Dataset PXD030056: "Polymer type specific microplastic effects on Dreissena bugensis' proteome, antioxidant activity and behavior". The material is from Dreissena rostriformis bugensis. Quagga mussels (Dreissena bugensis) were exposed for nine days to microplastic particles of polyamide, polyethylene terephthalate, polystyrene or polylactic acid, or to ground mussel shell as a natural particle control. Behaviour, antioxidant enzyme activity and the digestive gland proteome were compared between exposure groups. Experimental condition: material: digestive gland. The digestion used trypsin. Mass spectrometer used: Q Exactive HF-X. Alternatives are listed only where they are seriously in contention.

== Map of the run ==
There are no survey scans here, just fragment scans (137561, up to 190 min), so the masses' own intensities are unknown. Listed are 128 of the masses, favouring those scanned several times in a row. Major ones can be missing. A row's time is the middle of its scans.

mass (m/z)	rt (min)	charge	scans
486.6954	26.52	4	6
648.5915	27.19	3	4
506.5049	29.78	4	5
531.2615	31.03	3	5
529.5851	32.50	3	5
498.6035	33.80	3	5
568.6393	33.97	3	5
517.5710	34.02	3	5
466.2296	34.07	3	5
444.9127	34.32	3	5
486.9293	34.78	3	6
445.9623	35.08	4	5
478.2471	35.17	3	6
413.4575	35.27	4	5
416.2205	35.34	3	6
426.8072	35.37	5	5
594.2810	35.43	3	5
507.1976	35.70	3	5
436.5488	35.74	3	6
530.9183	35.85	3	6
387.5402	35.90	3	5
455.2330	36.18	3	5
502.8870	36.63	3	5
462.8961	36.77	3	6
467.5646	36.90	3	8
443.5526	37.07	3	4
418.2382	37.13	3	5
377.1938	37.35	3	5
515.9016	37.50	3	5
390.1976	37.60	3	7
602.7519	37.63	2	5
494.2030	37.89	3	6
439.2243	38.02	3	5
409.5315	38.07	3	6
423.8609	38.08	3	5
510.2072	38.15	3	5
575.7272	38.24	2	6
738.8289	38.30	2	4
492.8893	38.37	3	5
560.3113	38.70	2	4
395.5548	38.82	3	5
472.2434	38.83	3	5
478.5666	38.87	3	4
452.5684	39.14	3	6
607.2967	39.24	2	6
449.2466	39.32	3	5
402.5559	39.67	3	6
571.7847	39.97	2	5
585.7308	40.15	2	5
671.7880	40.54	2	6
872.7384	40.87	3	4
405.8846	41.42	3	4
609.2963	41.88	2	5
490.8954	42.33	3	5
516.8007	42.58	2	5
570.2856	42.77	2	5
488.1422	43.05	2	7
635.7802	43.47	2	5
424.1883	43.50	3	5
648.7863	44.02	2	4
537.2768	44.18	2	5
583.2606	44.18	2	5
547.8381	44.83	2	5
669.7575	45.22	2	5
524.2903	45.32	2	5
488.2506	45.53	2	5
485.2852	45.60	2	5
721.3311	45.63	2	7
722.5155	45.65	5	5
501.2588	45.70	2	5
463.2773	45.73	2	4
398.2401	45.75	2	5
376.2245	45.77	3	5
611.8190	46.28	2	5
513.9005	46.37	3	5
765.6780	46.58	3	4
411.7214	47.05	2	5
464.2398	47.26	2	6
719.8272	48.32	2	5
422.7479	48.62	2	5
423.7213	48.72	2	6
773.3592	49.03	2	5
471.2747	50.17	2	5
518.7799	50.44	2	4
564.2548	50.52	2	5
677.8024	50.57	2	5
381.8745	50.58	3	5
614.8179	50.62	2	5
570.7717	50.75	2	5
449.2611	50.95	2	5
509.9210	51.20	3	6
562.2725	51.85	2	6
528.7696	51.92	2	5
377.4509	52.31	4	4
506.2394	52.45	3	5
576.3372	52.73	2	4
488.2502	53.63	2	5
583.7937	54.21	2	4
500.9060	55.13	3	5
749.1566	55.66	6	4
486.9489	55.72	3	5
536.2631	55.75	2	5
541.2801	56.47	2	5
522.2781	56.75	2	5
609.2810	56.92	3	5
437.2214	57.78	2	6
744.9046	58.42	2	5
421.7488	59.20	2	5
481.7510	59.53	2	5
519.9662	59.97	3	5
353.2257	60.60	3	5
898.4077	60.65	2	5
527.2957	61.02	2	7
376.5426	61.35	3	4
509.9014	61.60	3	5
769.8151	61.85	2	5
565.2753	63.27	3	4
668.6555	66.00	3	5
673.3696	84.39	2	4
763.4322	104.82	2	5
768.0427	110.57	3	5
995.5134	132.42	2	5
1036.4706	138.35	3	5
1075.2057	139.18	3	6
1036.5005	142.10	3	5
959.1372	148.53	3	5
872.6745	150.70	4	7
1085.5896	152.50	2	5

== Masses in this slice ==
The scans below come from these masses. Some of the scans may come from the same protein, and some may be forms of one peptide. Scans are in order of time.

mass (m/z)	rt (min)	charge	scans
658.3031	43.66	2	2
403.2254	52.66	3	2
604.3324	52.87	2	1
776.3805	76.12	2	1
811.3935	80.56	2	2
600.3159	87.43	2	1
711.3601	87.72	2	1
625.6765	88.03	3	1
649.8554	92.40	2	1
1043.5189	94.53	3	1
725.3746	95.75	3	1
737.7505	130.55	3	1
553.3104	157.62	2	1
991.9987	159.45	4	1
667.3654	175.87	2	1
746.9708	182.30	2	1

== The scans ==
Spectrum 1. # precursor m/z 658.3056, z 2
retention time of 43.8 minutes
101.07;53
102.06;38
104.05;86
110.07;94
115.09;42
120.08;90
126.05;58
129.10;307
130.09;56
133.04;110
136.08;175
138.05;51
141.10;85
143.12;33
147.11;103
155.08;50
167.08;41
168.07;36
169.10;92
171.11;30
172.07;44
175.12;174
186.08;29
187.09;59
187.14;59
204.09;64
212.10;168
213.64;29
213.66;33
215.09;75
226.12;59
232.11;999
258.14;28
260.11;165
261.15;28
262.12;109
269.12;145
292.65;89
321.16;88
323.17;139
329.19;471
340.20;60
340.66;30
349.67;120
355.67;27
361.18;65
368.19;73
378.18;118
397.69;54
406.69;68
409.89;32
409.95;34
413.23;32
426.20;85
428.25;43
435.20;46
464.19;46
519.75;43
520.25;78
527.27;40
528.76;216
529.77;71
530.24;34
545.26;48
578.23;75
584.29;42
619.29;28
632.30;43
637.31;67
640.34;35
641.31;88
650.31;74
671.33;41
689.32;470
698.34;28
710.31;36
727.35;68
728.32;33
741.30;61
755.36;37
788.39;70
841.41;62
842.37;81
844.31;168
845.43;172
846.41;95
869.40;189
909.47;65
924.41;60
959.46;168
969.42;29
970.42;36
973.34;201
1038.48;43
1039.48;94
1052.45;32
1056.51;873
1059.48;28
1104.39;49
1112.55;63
Shortlist:
1. C(cam)VPNGVGSTDGPR: almost certain
Protein: Adenylosuccinate synthetase (DPMN_101298, A0A9D4R8Z8, Dreissena polymorpha)
Assigned peaks:
a1 133.04
internal GP 155.08
internal NG 172.07
y1 175.12
internal PN 212.10
a2 232.11
b2 260.11
internal PNG 269.12
y3 329.19
internal VPNG 368.19
y11-H2O^2+ 519.75
y11-NH3^2+ 520.25
y11^2+ 528.76
y5 545.26
y6 632.30
y7 689.32
y8 788.39
y10 959.46
y11-NH3 1039.48
y11 1056.51

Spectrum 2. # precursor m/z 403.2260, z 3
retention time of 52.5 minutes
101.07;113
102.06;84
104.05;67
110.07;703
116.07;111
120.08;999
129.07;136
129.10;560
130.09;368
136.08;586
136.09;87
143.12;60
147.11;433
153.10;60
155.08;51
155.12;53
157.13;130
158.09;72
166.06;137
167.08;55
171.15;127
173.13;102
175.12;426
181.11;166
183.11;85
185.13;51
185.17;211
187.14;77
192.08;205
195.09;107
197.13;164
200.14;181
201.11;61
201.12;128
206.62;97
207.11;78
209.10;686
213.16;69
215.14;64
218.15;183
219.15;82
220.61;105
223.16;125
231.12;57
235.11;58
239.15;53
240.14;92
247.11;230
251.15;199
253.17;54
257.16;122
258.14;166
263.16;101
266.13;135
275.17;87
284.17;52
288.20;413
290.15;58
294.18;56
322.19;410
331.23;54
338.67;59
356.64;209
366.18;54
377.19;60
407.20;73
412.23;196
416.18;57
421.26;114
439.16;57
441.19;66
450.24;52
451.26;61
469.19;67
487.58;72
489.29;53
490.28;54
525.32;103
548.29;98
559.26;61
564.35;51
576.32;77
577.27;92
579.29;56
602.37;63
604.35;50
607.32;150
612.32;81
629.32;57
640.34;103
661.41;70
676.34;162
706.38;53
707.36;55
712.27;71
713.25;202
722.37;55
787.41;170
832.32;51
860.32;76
Shortlist:
1. AHIVFDLHQK: almost certain
Protein: Adenylosuccinate synthetase (DPMN_101298, A0A9D4R8Z8, Dreissena polymorpha)
Assigned peaks:
Imm-Q 101.07
Imm-H 110.07
Imm-F 120.08
y1-H2O 129.10
y1-NH3 130.09
y1 147.11
a2 181.11
y3^2+ 206.62
b2 209.10
y2-H2O 257.16
y2-NH3 258.14
y4^2+ 263.16
y2 275.17
b3 322.19
internal DLH 366.18
y3 412.23
b4 421.26
y4 525.32
y5 640.34
y6 787.41

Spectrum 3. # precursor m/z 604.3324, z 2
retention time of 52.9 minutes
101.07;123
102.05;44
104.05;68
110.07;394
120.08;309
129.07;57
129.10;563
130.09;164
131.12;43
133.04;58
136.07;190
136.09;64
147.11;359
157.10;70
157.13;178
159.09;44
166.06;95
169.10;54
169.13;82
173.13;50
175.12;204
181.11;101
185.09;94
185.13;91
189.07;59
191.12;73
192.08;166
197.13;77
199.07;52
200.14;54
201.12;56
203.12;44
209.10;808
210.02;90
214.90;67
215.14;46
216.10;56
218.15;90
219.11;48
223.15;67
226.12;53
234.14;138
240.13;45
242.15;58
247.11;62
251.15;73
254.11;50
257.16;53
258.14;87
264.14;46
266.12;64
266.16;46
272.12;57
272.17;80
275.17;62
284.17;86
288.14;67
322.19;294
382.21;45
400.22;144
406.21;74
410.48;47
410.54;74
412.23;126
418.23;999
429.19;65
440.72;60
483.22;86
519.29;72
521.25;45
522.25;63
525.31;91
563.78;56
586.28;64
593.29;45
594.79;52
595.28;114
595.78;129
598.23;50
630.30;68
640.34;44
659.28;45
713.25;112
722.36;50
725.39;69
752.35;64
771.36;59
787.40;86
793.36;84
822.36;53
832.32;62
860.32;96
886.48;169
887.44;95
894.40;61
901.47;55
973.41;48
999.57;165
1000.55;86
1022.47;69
Same neutral mass as scan 2, in a different charge state and at about the same time. The peaks in common include scan 2's b2, b3, y1, y2, y3, y4, y5 and y6.
Shortlist:
1. AHIVFDLHQK: almost certain
Protein: Adenylosuccinate synthetase (DPMN_101298, A0A9D4R8Z8, Dreissena polymorpha)
Assigned peaks:
Imm-Q 101.07
Imm-H 110.07
Imm-F 120.08
y1-H2O 129.10
y1-NH3 130.09
y1 147.11
a2 181.11
b2 209.10
y2-H2O 257.16
y2-NH3 258.14
y2 275.17
b3 322.19
y3 412.23
y4 525.31
y5 640.34
y6 787.40
y7 886.48
y8 999.57

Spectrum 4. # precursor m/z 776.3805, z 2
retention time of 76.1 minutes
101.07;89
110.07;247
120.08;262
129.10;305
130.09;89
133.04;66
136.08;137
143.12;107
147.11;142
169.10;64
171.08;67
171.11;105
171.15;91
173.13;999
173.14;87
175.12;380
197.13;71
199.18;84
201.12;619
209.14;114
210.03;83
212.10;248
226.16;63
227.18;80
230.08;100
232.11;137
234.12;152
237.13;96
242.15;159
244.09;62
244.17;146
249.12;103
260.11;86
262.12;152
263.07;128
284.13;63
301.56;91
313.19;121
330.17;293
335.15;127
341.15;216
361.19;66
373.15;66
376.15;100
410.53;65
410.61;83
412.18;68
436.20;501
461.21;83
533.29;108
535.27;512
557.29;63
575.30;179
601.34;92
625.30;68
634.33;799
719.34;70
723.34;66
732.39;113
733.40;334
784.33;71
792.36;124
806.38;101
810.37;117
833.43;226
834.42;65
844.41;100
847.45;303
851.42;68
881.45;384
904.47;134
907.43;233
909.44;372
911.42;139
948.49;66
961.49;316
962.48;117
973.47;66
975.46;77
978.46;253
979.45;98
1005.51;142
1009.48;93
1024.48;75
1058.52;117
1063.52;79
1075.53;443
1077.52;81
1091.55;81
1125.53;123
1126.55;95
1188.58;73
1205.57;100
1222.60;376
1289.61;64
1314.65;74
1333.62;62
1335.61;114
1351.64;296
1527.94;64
Shortlist:
1. VVDM(ox)LATSADVVC(cam)R: highly likely
Protein: Adenylosuccinate synthetase (DPMN_101298, A0A9D4R8Z8, Dreissena polymorpha)
Assigned peaks:
Imm-C(cam) 133.04
a2 171.15
y1 175.12
y2 335.15
b4 461.21
y4 533.29
y6 719.34
y7 806.38
y8 907.43
y9 978.46
y10 1091.55
y12-CH4SO 1289.61
y12-H2O 1335.61

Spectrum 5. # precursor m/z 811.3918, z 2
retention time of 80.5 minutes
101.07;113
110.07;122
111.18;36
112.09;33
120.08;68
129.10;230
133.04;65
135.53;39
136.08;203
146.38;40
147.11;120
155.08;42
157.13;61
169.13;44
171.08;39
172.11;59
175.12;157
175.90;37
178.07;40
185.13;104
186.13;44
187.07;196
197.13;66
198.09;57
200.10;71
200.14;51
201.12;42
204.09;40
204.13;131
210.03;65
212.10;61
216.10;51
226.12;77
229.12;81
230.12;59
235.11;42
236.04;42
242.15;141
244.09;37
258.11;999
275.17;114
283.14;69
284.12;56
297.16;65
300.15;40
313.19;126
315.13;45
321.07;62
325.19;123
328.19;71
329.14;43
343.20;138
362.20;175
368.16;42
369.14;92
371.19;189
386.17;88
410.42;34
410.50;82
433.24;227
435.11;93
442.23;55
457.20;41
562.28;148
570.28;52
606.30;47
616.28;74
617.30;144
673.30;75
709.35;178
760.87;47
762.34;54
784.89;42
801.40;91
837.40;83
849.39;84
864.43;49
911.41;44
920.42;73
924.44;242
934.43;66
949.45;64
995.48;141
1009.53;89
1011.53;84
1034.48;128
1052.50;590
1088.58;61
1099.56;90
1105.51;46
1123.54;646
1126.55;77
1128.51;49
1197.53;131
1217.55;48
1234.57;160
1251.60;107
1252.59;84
Shortlist:
1. ADALQAGASQFEASAGK: almost certain
Protein: V-SNARE coiled-coil homology domain-containing protein (DPMN_119540, A0A9D4JMV4, Dreissena polymorpha)
Assigned peaks:
Imm-Q 101.07
Imm-F 120.08
y1-H2O 129.10
y1 147.11
internal AL-CO 157.13
internal QA-CO 172.11
internal AL 185.13
y2-H2O 186.13
b2 187.07
internal SQ-H2O 198.09
internal QA 200.10
y2 204.13
internal SQ 216.10
a3 230.12
internal LQ 242.15
b3 258.11
y3 275.17
internal DAL 300.15
internal ALQ 313.19
a4 343.20
y4 362.20
b4 371.19
y5 433.24
y6 562.28
b6 570.28
y13-H2O^2+ 617.30
y7 709.35
y8 837.40
y9 924.44
y10 995.48
y11 1052.50
y12 1123.54
y13-NH3 1234.57
y13 1251.60

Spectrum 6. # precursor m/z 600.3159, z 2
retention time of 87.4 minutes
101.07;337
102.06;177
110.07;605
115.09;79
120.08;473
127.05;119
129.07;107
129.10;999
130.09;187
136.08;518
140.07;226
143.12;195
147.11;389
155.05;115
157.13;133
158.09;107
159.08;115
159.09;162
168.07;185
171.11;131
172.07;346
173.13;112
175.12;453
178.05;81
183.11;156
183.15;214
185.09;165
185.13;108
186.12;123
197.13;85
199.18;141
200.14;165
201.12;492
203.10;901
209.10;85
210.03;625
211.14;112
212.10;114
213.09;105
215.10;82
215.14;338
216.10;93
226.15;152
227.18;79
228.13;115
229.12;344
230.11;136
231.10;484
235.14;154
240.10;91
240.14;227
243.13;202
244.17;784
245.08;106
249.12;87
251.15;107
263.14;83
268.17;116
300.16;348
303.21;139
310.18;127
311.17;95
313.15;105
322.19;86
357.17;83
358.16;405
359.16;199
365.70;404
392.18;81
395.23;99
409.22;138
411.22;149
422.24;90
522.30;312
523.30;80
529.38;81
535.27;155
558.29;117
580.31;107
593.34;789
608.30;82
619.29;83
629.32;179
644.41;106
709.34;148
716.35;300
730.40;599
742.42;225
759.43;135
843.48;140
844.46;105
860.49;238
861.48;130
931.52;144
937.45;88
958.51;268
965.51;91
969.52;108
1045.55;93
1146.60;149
Shortlist:
1. TEQVLAFTYK: almost certain
Protein: Fructose-bisphosphate aldolase (DPMN_014595, A0A9D4N9G8, Dreissena polymorpha)
Assigned peaks:
Imm-Q 101.07
Imm-E 102.06
Imm-F 120.08
y1-H2O 129.10
y1-NH3 130.09
Imm-Y 136.08
y1 147.11
a2 203.10
b2-H2O 213.09
b2 231.10
y2 310.18
b3 359.16
y3 411.22
y4 558.29
y5 629.32
y6 742.42

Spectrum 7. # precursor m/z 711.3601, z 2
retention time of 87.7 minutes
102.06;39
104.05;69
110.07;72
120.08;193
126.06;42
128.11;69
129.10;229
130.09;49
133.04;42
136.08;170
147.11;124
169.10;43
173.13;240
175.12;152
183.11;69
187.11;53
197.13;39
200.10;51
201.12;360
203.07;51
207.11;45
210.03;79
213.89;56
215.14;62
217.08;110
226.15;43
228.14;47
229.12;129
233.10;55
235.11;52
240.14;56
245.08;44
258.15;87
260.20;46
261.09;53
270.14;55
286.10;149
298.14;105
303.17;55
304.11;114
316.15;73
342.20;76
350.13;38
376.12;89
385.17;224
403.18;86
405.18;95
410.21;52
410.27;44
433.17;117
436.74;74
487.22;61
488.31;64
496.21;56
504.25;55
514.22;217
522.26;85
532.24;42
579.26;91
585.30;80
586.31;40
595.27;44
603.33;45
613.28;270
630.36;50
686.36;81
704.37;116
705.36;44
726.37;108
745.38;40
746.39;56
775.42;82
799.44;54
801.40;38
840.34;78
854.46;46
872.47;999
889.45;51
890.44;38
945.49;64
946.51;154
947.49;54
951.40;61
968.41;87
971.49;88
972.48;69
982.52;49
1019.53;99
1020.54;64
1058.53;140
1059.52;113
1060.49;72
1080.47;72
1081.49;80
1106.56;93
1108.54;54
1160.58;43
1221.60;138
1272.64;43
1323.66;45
Shortlist:
1. VTDSFPATDEVLK: almost certain
Protein: Adenylosuccinate synthetase (DPMN_101298, A0A9D4R8Z8, Dreissena polymorpha)
Assigned peaks:
Imm-E 102.06
Imm-F 120.08
y1-H2O 129.10
y1-NH3 130.09
y1 147.11
a2 173.13
b2-H2O 183.11
b2 201.12
y2 260.20
internal PAT 270.14
internal TDS-H2O 286.10
b3-H2O 298.14
internal TDS 304.11
b3 316.15
internal EVL 342.20
internal DSF 350.13
b4-H2O 385.17
b4 403.18
y8^2+ 436.74
y4 488.31
internal PATDE 514.22
b5-H2O 532.24
y5-NH3 586.31
y5 603.33
internal PATDEV 613.28
y6-H2O 686.36
y6 704.37
y7 775.42
y8-H2O 854.46
y8 872.47
y9 1019.53
y10 1106.56
y11 1221.60

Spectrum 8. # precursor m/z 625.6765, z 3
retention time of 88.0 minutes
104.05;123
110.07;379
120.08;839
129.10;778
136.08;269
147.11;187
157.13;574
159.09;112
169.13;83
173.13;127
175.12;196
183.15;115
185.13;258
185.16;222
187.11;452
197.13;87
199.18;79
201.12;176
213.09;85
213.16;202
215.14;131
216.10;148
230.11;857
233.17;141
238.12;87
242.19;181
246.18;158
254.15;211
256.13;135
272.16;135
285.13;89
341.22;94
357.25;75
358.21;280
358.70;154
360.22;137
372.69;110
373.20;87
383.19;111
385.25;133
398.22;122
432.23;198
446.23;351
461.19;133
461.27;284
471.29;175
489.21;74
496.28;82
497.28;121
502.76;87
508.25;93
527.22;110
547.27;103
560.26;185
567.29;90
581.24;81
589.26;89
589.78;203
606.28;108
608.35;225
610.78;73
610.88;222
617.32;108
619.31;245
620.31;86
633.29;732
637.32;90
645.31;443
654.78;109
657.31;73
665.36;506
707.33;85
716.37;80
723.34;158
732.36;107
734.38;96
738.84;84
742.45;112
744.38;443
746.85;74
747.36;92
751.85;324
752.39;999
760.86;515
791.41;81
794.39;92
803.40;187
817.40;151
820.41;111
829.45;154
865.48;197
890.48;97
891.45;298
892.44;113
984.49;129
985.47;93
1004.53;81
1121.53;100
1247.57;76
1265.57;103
Shortlist:
1. ALADHHVFLEGTLLKPN: almost certain
Protein: Fructose-bisphosphate aldolase (DPMN_014595, A0A9D4N9G8, Dreissena polymorpha)
Assigned peaks:
Imm-H 110.07
Imm-F 120.08
a2 157.13
b2 185.13
y2-NH3 213.09
y2 230.11
internal GTL-H2O 254.15
internal GTL 272.16
y3 358.21
b7^2+ 372.69
internal GTLL 385.25
b8^2+ 446.23
internal ADHH 461.19
y4 471.29
internal HVFL 497.28
b9^2+ 502.76
b5 508.25
b10^2+ 567.29
a6 617.32
b12-H2O^2+ 637.32
b6 645.31
y7 742.45
b7 744.38
b8 891.45
b9 1004.53

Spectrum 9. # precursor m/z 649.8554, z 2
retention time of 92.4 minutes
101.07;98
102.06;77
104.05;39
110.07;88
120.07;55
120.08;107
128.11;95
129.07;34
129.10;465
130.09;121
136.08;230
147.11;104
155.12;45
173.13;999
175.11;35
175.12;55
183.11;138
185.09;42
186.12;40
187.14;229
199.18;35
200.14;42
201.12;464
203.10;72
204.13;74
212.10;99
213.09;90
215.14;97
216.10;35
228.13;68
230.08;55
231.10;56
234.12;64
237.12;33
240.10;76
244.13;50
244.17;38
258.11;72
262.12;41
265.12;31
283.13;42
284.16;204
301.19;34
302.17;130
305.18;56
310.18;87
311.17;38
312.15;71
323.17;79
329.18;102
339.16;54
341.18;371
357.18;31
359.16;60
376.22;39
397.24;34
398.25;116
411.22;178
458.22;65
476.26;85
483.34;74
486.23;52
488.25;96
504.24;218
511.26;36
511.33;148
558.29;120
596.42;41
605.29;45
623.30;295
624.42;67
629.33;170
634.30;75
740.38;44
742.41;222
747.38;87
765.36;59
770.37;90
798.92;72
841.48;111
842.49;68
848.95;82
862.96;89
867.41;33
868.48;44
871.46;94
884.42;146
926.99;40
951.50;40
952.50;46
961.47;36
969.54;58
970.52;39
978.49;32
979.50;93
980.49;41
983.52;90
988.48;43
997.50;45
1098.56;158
Relative to scan 6, the neutral mass is about 99.08 Da heavier. Shared peaks include scan 6's y1, y2, y3, y4, y5 and y6. Shifted by that mass: scan 6's b3 to 458.22 (b4 here).
Shortlist:
1. VTEQVLAFTYK: almost certain
Protein: Fructose-bisphosphate aldolase (DPMN_014595, A0A9D4N9G8, Dreissena polymorpha)
Assigned peaks:
Imm-Q 101.07
Imm-E 102.06
Imm-F 120.08
y1-H2O 129.10
y1-NH3 130.09
Imm-Y 136.08
y1 147.11
a2 173.13
b2-H2O 183.11
b2 201.12
a3 302.17
y2 310.18
b3-H2O 312.15
internal EQV-H2O 339.16
internal EQV 357.18
internal TEQ 359.16
y3 411.22
b4 458.22
y4 558.29
y5 629.33
y6 742.41
y7 841.48
b8-NH3 871.46
y8 969.54

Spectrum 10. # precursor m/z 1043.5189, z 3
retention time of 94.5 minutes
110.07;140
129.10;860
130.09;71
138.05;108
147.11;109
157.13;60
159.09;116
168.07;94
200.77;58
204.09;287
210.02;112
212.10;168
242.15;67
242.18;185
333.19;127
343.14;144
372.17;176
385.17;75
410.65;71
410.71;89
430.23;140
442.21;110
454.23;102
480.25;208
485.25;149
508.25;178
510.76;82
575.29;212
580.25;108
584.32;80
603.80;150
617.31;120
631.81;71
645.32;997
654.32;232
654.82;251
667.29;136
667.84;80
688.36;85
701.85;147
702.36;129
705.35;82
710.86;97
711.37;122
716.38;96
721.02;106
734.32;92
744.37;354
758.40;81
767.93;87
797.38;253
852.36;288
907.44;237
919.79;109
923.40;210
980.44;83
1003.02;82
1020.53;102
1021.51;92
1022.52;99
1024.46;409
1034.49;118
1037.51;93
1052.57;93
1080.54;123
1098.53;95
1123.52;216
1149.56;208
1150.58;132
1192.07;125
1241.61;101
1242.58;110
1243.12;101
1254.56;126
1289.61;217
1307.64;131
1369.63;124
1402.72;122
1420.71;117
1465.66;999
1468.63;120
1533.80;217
Shortlist: no peptide assigned

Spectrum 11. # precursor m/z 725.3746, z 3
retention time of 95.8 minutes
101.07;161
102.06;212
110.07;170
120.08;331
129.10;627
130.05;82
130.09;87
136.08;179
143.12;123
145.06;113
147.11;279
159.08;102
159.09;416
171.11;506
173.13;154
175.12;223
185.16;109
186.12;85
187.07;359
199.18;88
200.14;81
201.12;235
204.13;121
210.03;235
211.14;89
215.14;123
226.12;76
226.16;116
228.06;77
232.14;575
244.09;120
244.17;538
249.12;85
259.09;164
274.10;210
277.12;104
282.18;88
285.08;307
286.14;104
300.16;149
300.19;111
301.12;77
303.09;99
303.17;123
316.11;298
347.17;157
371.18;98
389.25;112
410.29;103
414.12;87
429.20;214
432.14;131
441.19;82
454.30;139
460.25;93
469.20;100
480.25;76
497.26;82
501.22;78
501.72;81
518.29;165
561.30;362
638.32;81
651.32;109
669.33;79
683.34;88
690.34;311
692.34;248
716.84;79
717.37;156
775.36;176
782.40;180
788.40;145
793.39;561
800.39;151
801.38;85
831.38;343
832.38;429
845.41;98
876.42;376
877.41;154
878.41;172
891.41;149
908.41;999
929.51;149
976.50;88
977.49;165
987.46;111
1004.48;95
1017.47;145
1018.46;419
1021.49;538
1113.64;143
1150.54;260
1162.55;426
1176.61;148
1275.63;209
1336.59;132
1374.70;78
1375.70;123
Shortlist:
1. IGDQSVTVVLGTQWGDEGKGK: almost certain
Protein: Adenylosuccinate synthetase (DPMN_101298, A0A9D4R8Z8, Dreissena polymorpha)
Assigned peaks:
Imm-Q 101.07
Imm-E 102.06
y1-H2O 129.10
y1-NH3 130.09
a2 143.12
y1 147.11
Imm-W 159.09
b2 171.11
y2-H2O 186.12
y2 204.13
internal VTV-H2O 282.18
b3 286.14
internal VTV 300.19
internal GDQ 301.12
y4 389.25
y5 518.29
y12^2+ 638.32
b7-H2O 683.34
y7 690.34
b8-H2O 782.40
y8 876.42
b19-NH3^2+ 977.49
y9-NH3 987.46
y9 1004.48
y11 1162.55
y12 1275.63
y13 1374.70
y13 iso1 1375.70

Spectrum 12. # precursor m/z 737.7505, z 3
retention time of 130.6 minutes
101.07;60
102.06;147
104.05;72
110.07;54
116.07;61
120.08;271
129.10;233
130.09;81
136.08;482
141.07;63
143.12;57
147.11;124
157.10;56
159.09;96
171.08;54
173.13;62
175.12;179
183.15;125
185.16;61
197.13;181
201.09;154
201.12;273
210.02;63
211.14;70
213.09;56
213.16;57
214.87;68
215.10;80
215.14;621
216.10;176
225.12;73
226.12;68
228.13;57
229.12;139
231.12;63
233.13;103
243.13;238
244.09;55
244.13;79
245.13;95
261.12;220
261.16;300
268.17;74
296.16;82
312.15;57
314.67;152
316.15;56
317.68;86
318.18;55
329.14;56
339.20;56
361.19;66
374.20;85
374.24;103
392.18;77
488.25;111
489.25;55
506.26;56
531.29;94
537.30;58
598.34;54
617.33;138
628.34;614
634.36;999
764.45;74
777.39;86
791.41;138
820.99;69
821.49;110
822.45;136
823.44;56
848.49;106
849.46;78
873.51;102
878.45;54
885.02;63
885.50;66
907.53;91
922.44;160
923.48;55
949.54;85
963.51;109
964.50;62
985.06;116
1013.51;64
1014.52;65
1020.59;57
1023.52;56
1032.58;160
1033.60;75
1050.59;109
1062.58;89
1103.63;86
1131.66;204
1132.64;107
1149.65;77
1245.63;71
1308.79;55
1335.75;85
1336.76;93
Shortlist: no reliable match

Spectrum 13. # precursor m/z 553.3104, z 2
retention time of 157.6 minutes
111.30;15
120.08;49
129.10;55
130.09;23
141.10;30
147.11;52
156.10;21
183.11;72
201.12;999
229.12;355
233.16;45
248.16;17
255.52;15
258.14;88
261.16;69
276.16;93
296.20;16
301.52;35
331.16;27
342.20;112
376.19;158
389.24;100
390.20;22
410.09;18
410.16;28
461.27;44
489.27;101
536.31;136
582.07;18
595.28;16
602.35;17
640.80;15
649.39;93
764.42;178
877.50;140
Shortlist:
1. DLLDIFIEK: almost certain
Protein: Uncharacterized protein (DPMN_185123, A0A9D4I588, Dreissena polymorpha)
Assigned peaks:
Imm-F 120.08
y1-H2O 129.10
y1-NH3 130.09
y1 147.11
a2 201.12
b2 229.12
internal IF-CO 233.16
y2-H2O 258.14
internal IF 261.16
y2 276.16
b3 342.20
internal DIF 376.19
y3 389.24
internal FIE 390.20
internal LDIF 489.27
y4 536.31
y5 649.39
y6 764.42
y7 877.50

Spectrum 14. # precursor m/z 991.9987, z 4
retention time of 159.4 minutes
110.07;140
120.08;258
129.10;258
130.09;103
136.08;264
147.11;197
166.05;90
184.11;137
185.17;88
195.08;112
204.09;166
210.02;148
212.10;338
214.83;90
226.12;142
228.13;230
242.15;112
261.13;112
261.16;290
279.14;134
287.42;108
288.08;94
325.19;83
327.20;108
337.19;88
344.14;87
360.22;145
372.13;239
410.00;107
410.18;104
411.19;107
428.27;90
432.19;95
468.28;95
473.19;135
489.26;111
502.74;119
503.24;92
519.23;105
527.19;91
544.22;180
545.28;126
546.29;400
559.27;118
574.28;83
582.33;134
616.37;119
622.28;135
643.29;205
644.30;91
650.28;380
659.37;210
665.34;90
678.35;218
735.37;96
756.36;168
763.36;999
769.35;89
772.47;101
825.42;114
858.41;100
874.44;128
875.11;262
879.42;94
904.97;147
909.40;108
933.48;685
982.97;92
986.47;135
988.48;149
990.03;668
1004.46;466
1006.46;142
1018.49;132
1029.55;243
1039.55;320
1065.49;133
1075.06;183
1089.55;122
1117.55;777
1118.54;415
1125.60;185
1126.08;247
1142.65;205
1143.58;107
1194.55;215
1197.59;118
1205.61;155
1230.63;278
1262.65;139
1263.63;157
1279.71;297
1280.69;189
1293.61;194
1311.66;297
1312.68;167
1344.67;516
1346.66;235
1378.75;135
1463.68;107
Shortlist:
1. YAFHMLPSGIVNPNC(cam)TAVIGNGC(cam)VVHIEQLLAEVNK: highly likely
Protein: Adenylosuccinate synthetase (DPMN_101298, A0A9D4R8Z8, Dreissena polymorpha)
Assigned peaks:
Imm-H 110.07
Imm-F 120.08
y1-H2O 129.10
y1-NH3 130.09
Imm-Y 136.08
y1 147.11
y2 261.16
internal IVN 327.20
y6^2+ 337.19
y3 360.22
internal PNC(cam) 372.13
y4 489.26
b9^2+ 502.74
b4 519.23
internal PNC(cam)TA 544.22
b10^2+ 559.27
a5 622.28
internal PNC(cam)TAV 643.29
b5 650.28
b6 763.36
y34^4+ 933.48
b9-H2O 986.47
b9 1004.46
a10 1089.55
b10 1117.55

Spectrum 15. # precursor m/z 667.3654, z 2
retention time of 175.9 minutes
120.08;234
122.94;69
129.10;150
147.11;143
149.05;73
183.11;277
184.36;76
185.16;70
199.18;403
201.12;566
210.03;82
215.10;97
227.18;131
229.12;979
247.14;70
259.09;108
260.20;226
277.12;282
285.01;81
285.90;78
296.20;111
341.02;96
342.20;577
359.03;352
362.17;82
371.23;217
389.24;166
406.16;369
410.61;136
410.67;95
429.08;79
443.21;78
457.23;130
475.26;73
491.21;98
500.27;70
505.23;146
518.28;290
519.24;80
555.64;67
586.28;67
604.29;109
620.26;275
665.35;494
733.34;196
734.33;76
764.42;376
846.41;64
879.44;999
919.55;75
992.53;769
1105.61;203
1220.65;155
Shortlist:
1. LDILDVFEEIK: almost certain
Protein: Adenylosuccinate synthetase (DPMN_101298, A0A9D4R8Z8, Dreissena polymorpha)
Assigned peaks:
Imm-F 120.08
y1-H2O 129.10
y1 147.11
internal IL-CO 199.18
a2 201.12
internal DV 215.10
internal IL 227.18
b2 229.12
internal VF 247.14
internal EE 259.09
y2 260.20
internal FE 277.12
b3 342.20
internal DVF 362.17
y3-H2O 371.23
y3 389.24
internal FEE 406.16
internal DILD 457.23
internal LDVF 475.26
internal DVFE 491.21
y4-H2O 500.27
internal VFEE 505.23
y4 518.28
y5 665.35
y6 764.42
y7 879.44
y8 992.53
y9 1105.61
y10 1220.65

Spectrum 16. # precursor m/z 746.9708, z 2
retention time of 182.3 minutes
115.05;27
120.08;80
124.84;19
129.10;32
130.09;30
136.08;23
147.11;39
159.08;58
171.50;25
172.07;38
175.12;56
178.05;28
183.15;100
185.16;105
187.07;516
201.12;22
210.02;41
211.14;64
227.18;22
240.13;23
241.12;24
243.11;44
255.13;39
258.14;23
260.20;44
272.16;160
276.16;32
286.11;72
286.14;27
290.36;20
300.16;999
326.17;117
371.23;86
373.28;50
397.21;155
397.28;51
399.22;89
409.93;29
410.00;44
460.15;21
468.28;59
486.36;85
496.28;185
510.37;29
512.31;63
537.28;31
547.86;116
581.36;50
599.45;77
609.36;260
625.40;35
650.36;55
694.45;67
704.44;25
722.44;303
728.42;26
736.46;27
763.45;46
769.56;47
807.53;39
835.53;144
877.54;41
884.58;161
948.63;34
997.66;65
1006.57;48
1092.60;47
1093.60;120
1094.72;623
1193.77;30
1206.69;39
Shortlist:
1. GIEVPLKPTVRRK: almost certain
Protein: Uncharacterized protein (DPMN_082769, A0A9D3YBD0, Dreissena polymorpha)
Assigned peaks:
y1-H2O 129.10
y1-NH3 130.09
y1 147.11
internal PL-CO 183.15
internal TV 201.12
internal PL 211.14
a3 272.16
b3 300.16
internal EVP 326.17
a4 371.23
b4 399.22
b9^2+ 468.28
b5 496.28
y9^2+ 547.86
a6 581.36
b6 609.36
y7 884.58
y8 997.66
y9 1094.72
y10 1193.77

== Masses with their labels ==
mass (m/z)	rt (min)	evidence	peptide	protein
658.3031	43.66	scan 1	C(cam)VPNGVGSTDGPR	Adenylosuccinate synthetase (A0A9D4R8Z8)
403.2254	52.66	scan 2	AHIVFDLHQK	Adenylosuccinate synthetase (A0A9D4R8Z8)
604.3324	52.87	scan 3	AHIVFDLHQK	Adenylosuccinate synthetase (A0A9D4R8Z8)
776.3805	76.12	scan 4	VVDM(ox)LATSADVVC(cam)R	Adenylosuccinate synthetase (A0A9D4R8Z8)
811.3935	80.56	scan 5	ADALQAGASQFEASAGK	V-SNARE coiled-coil homology domain-containing protein (A0A9D4JMV4)
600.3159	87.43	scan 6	TEQVLAFTYK	Fructose-bisphosphate aldolase (A0A9D4N9G8)
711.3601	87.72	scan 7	VTDSFPATDEVLK	Adenylosuccinate synthetase (A0A9D4R8Z8)
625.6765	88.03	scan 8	ALADHHVFLEGTLLKPN	Fructose-bisphosphate aldolase (A0A9D4N9G8)
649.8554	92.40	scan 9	VTEQVLAFTYK	Fructose-bisphosphate aldolase (A0A9D4N9G8)
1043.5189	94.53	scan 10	unknown	-
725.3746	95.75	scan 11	IGDQSVTVVLGTQWGDEGKGK	Adenylosuccinate synthetase (A0A9D4R8Z8)
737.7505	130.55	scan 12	unknown	-
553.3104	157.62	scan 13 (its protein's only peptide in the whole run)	DLLDIFIEK	Uncharacterized protein (A0A9D4I588) (rests on one peptide)
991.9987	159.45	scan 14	YAFHMLPSGIVNPNC(cam)TAVIGNGC(cam)VVHIEQLLAEVNK	Adenylosuccinate synthetase (A0A9D4R8Z8)
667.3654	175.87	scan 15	LDILDVFEEIK	Adenylosuccinate synthetase (A0A9D4R8Z8)
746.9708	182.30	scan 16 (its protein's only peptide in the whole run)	GIEVPLKPTVRRK	Uncharacterized protein (A0A9D3YBD0) (rests on one peptide)

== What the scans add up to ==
- Scans 1, 2, 3, 4, 7, 11, 14 and 15: 7 peptides of Adenylosuccinate synthetase (DPMN_101298, A0A9D4R8Z8, Dreissena polymorpha). These scans cover residues 16-28, 34-68, 86-121, 140-149, 366-376 and 388-400 of its 446 residues.
- Scans 6, 8 and 9: 3 peptides of Fructose-bisphosphate aldolase (DPMN_014595, A0A9D4N9G8, Dreissena polymorpha). These scans cover residues 205-232 of its 365 residues.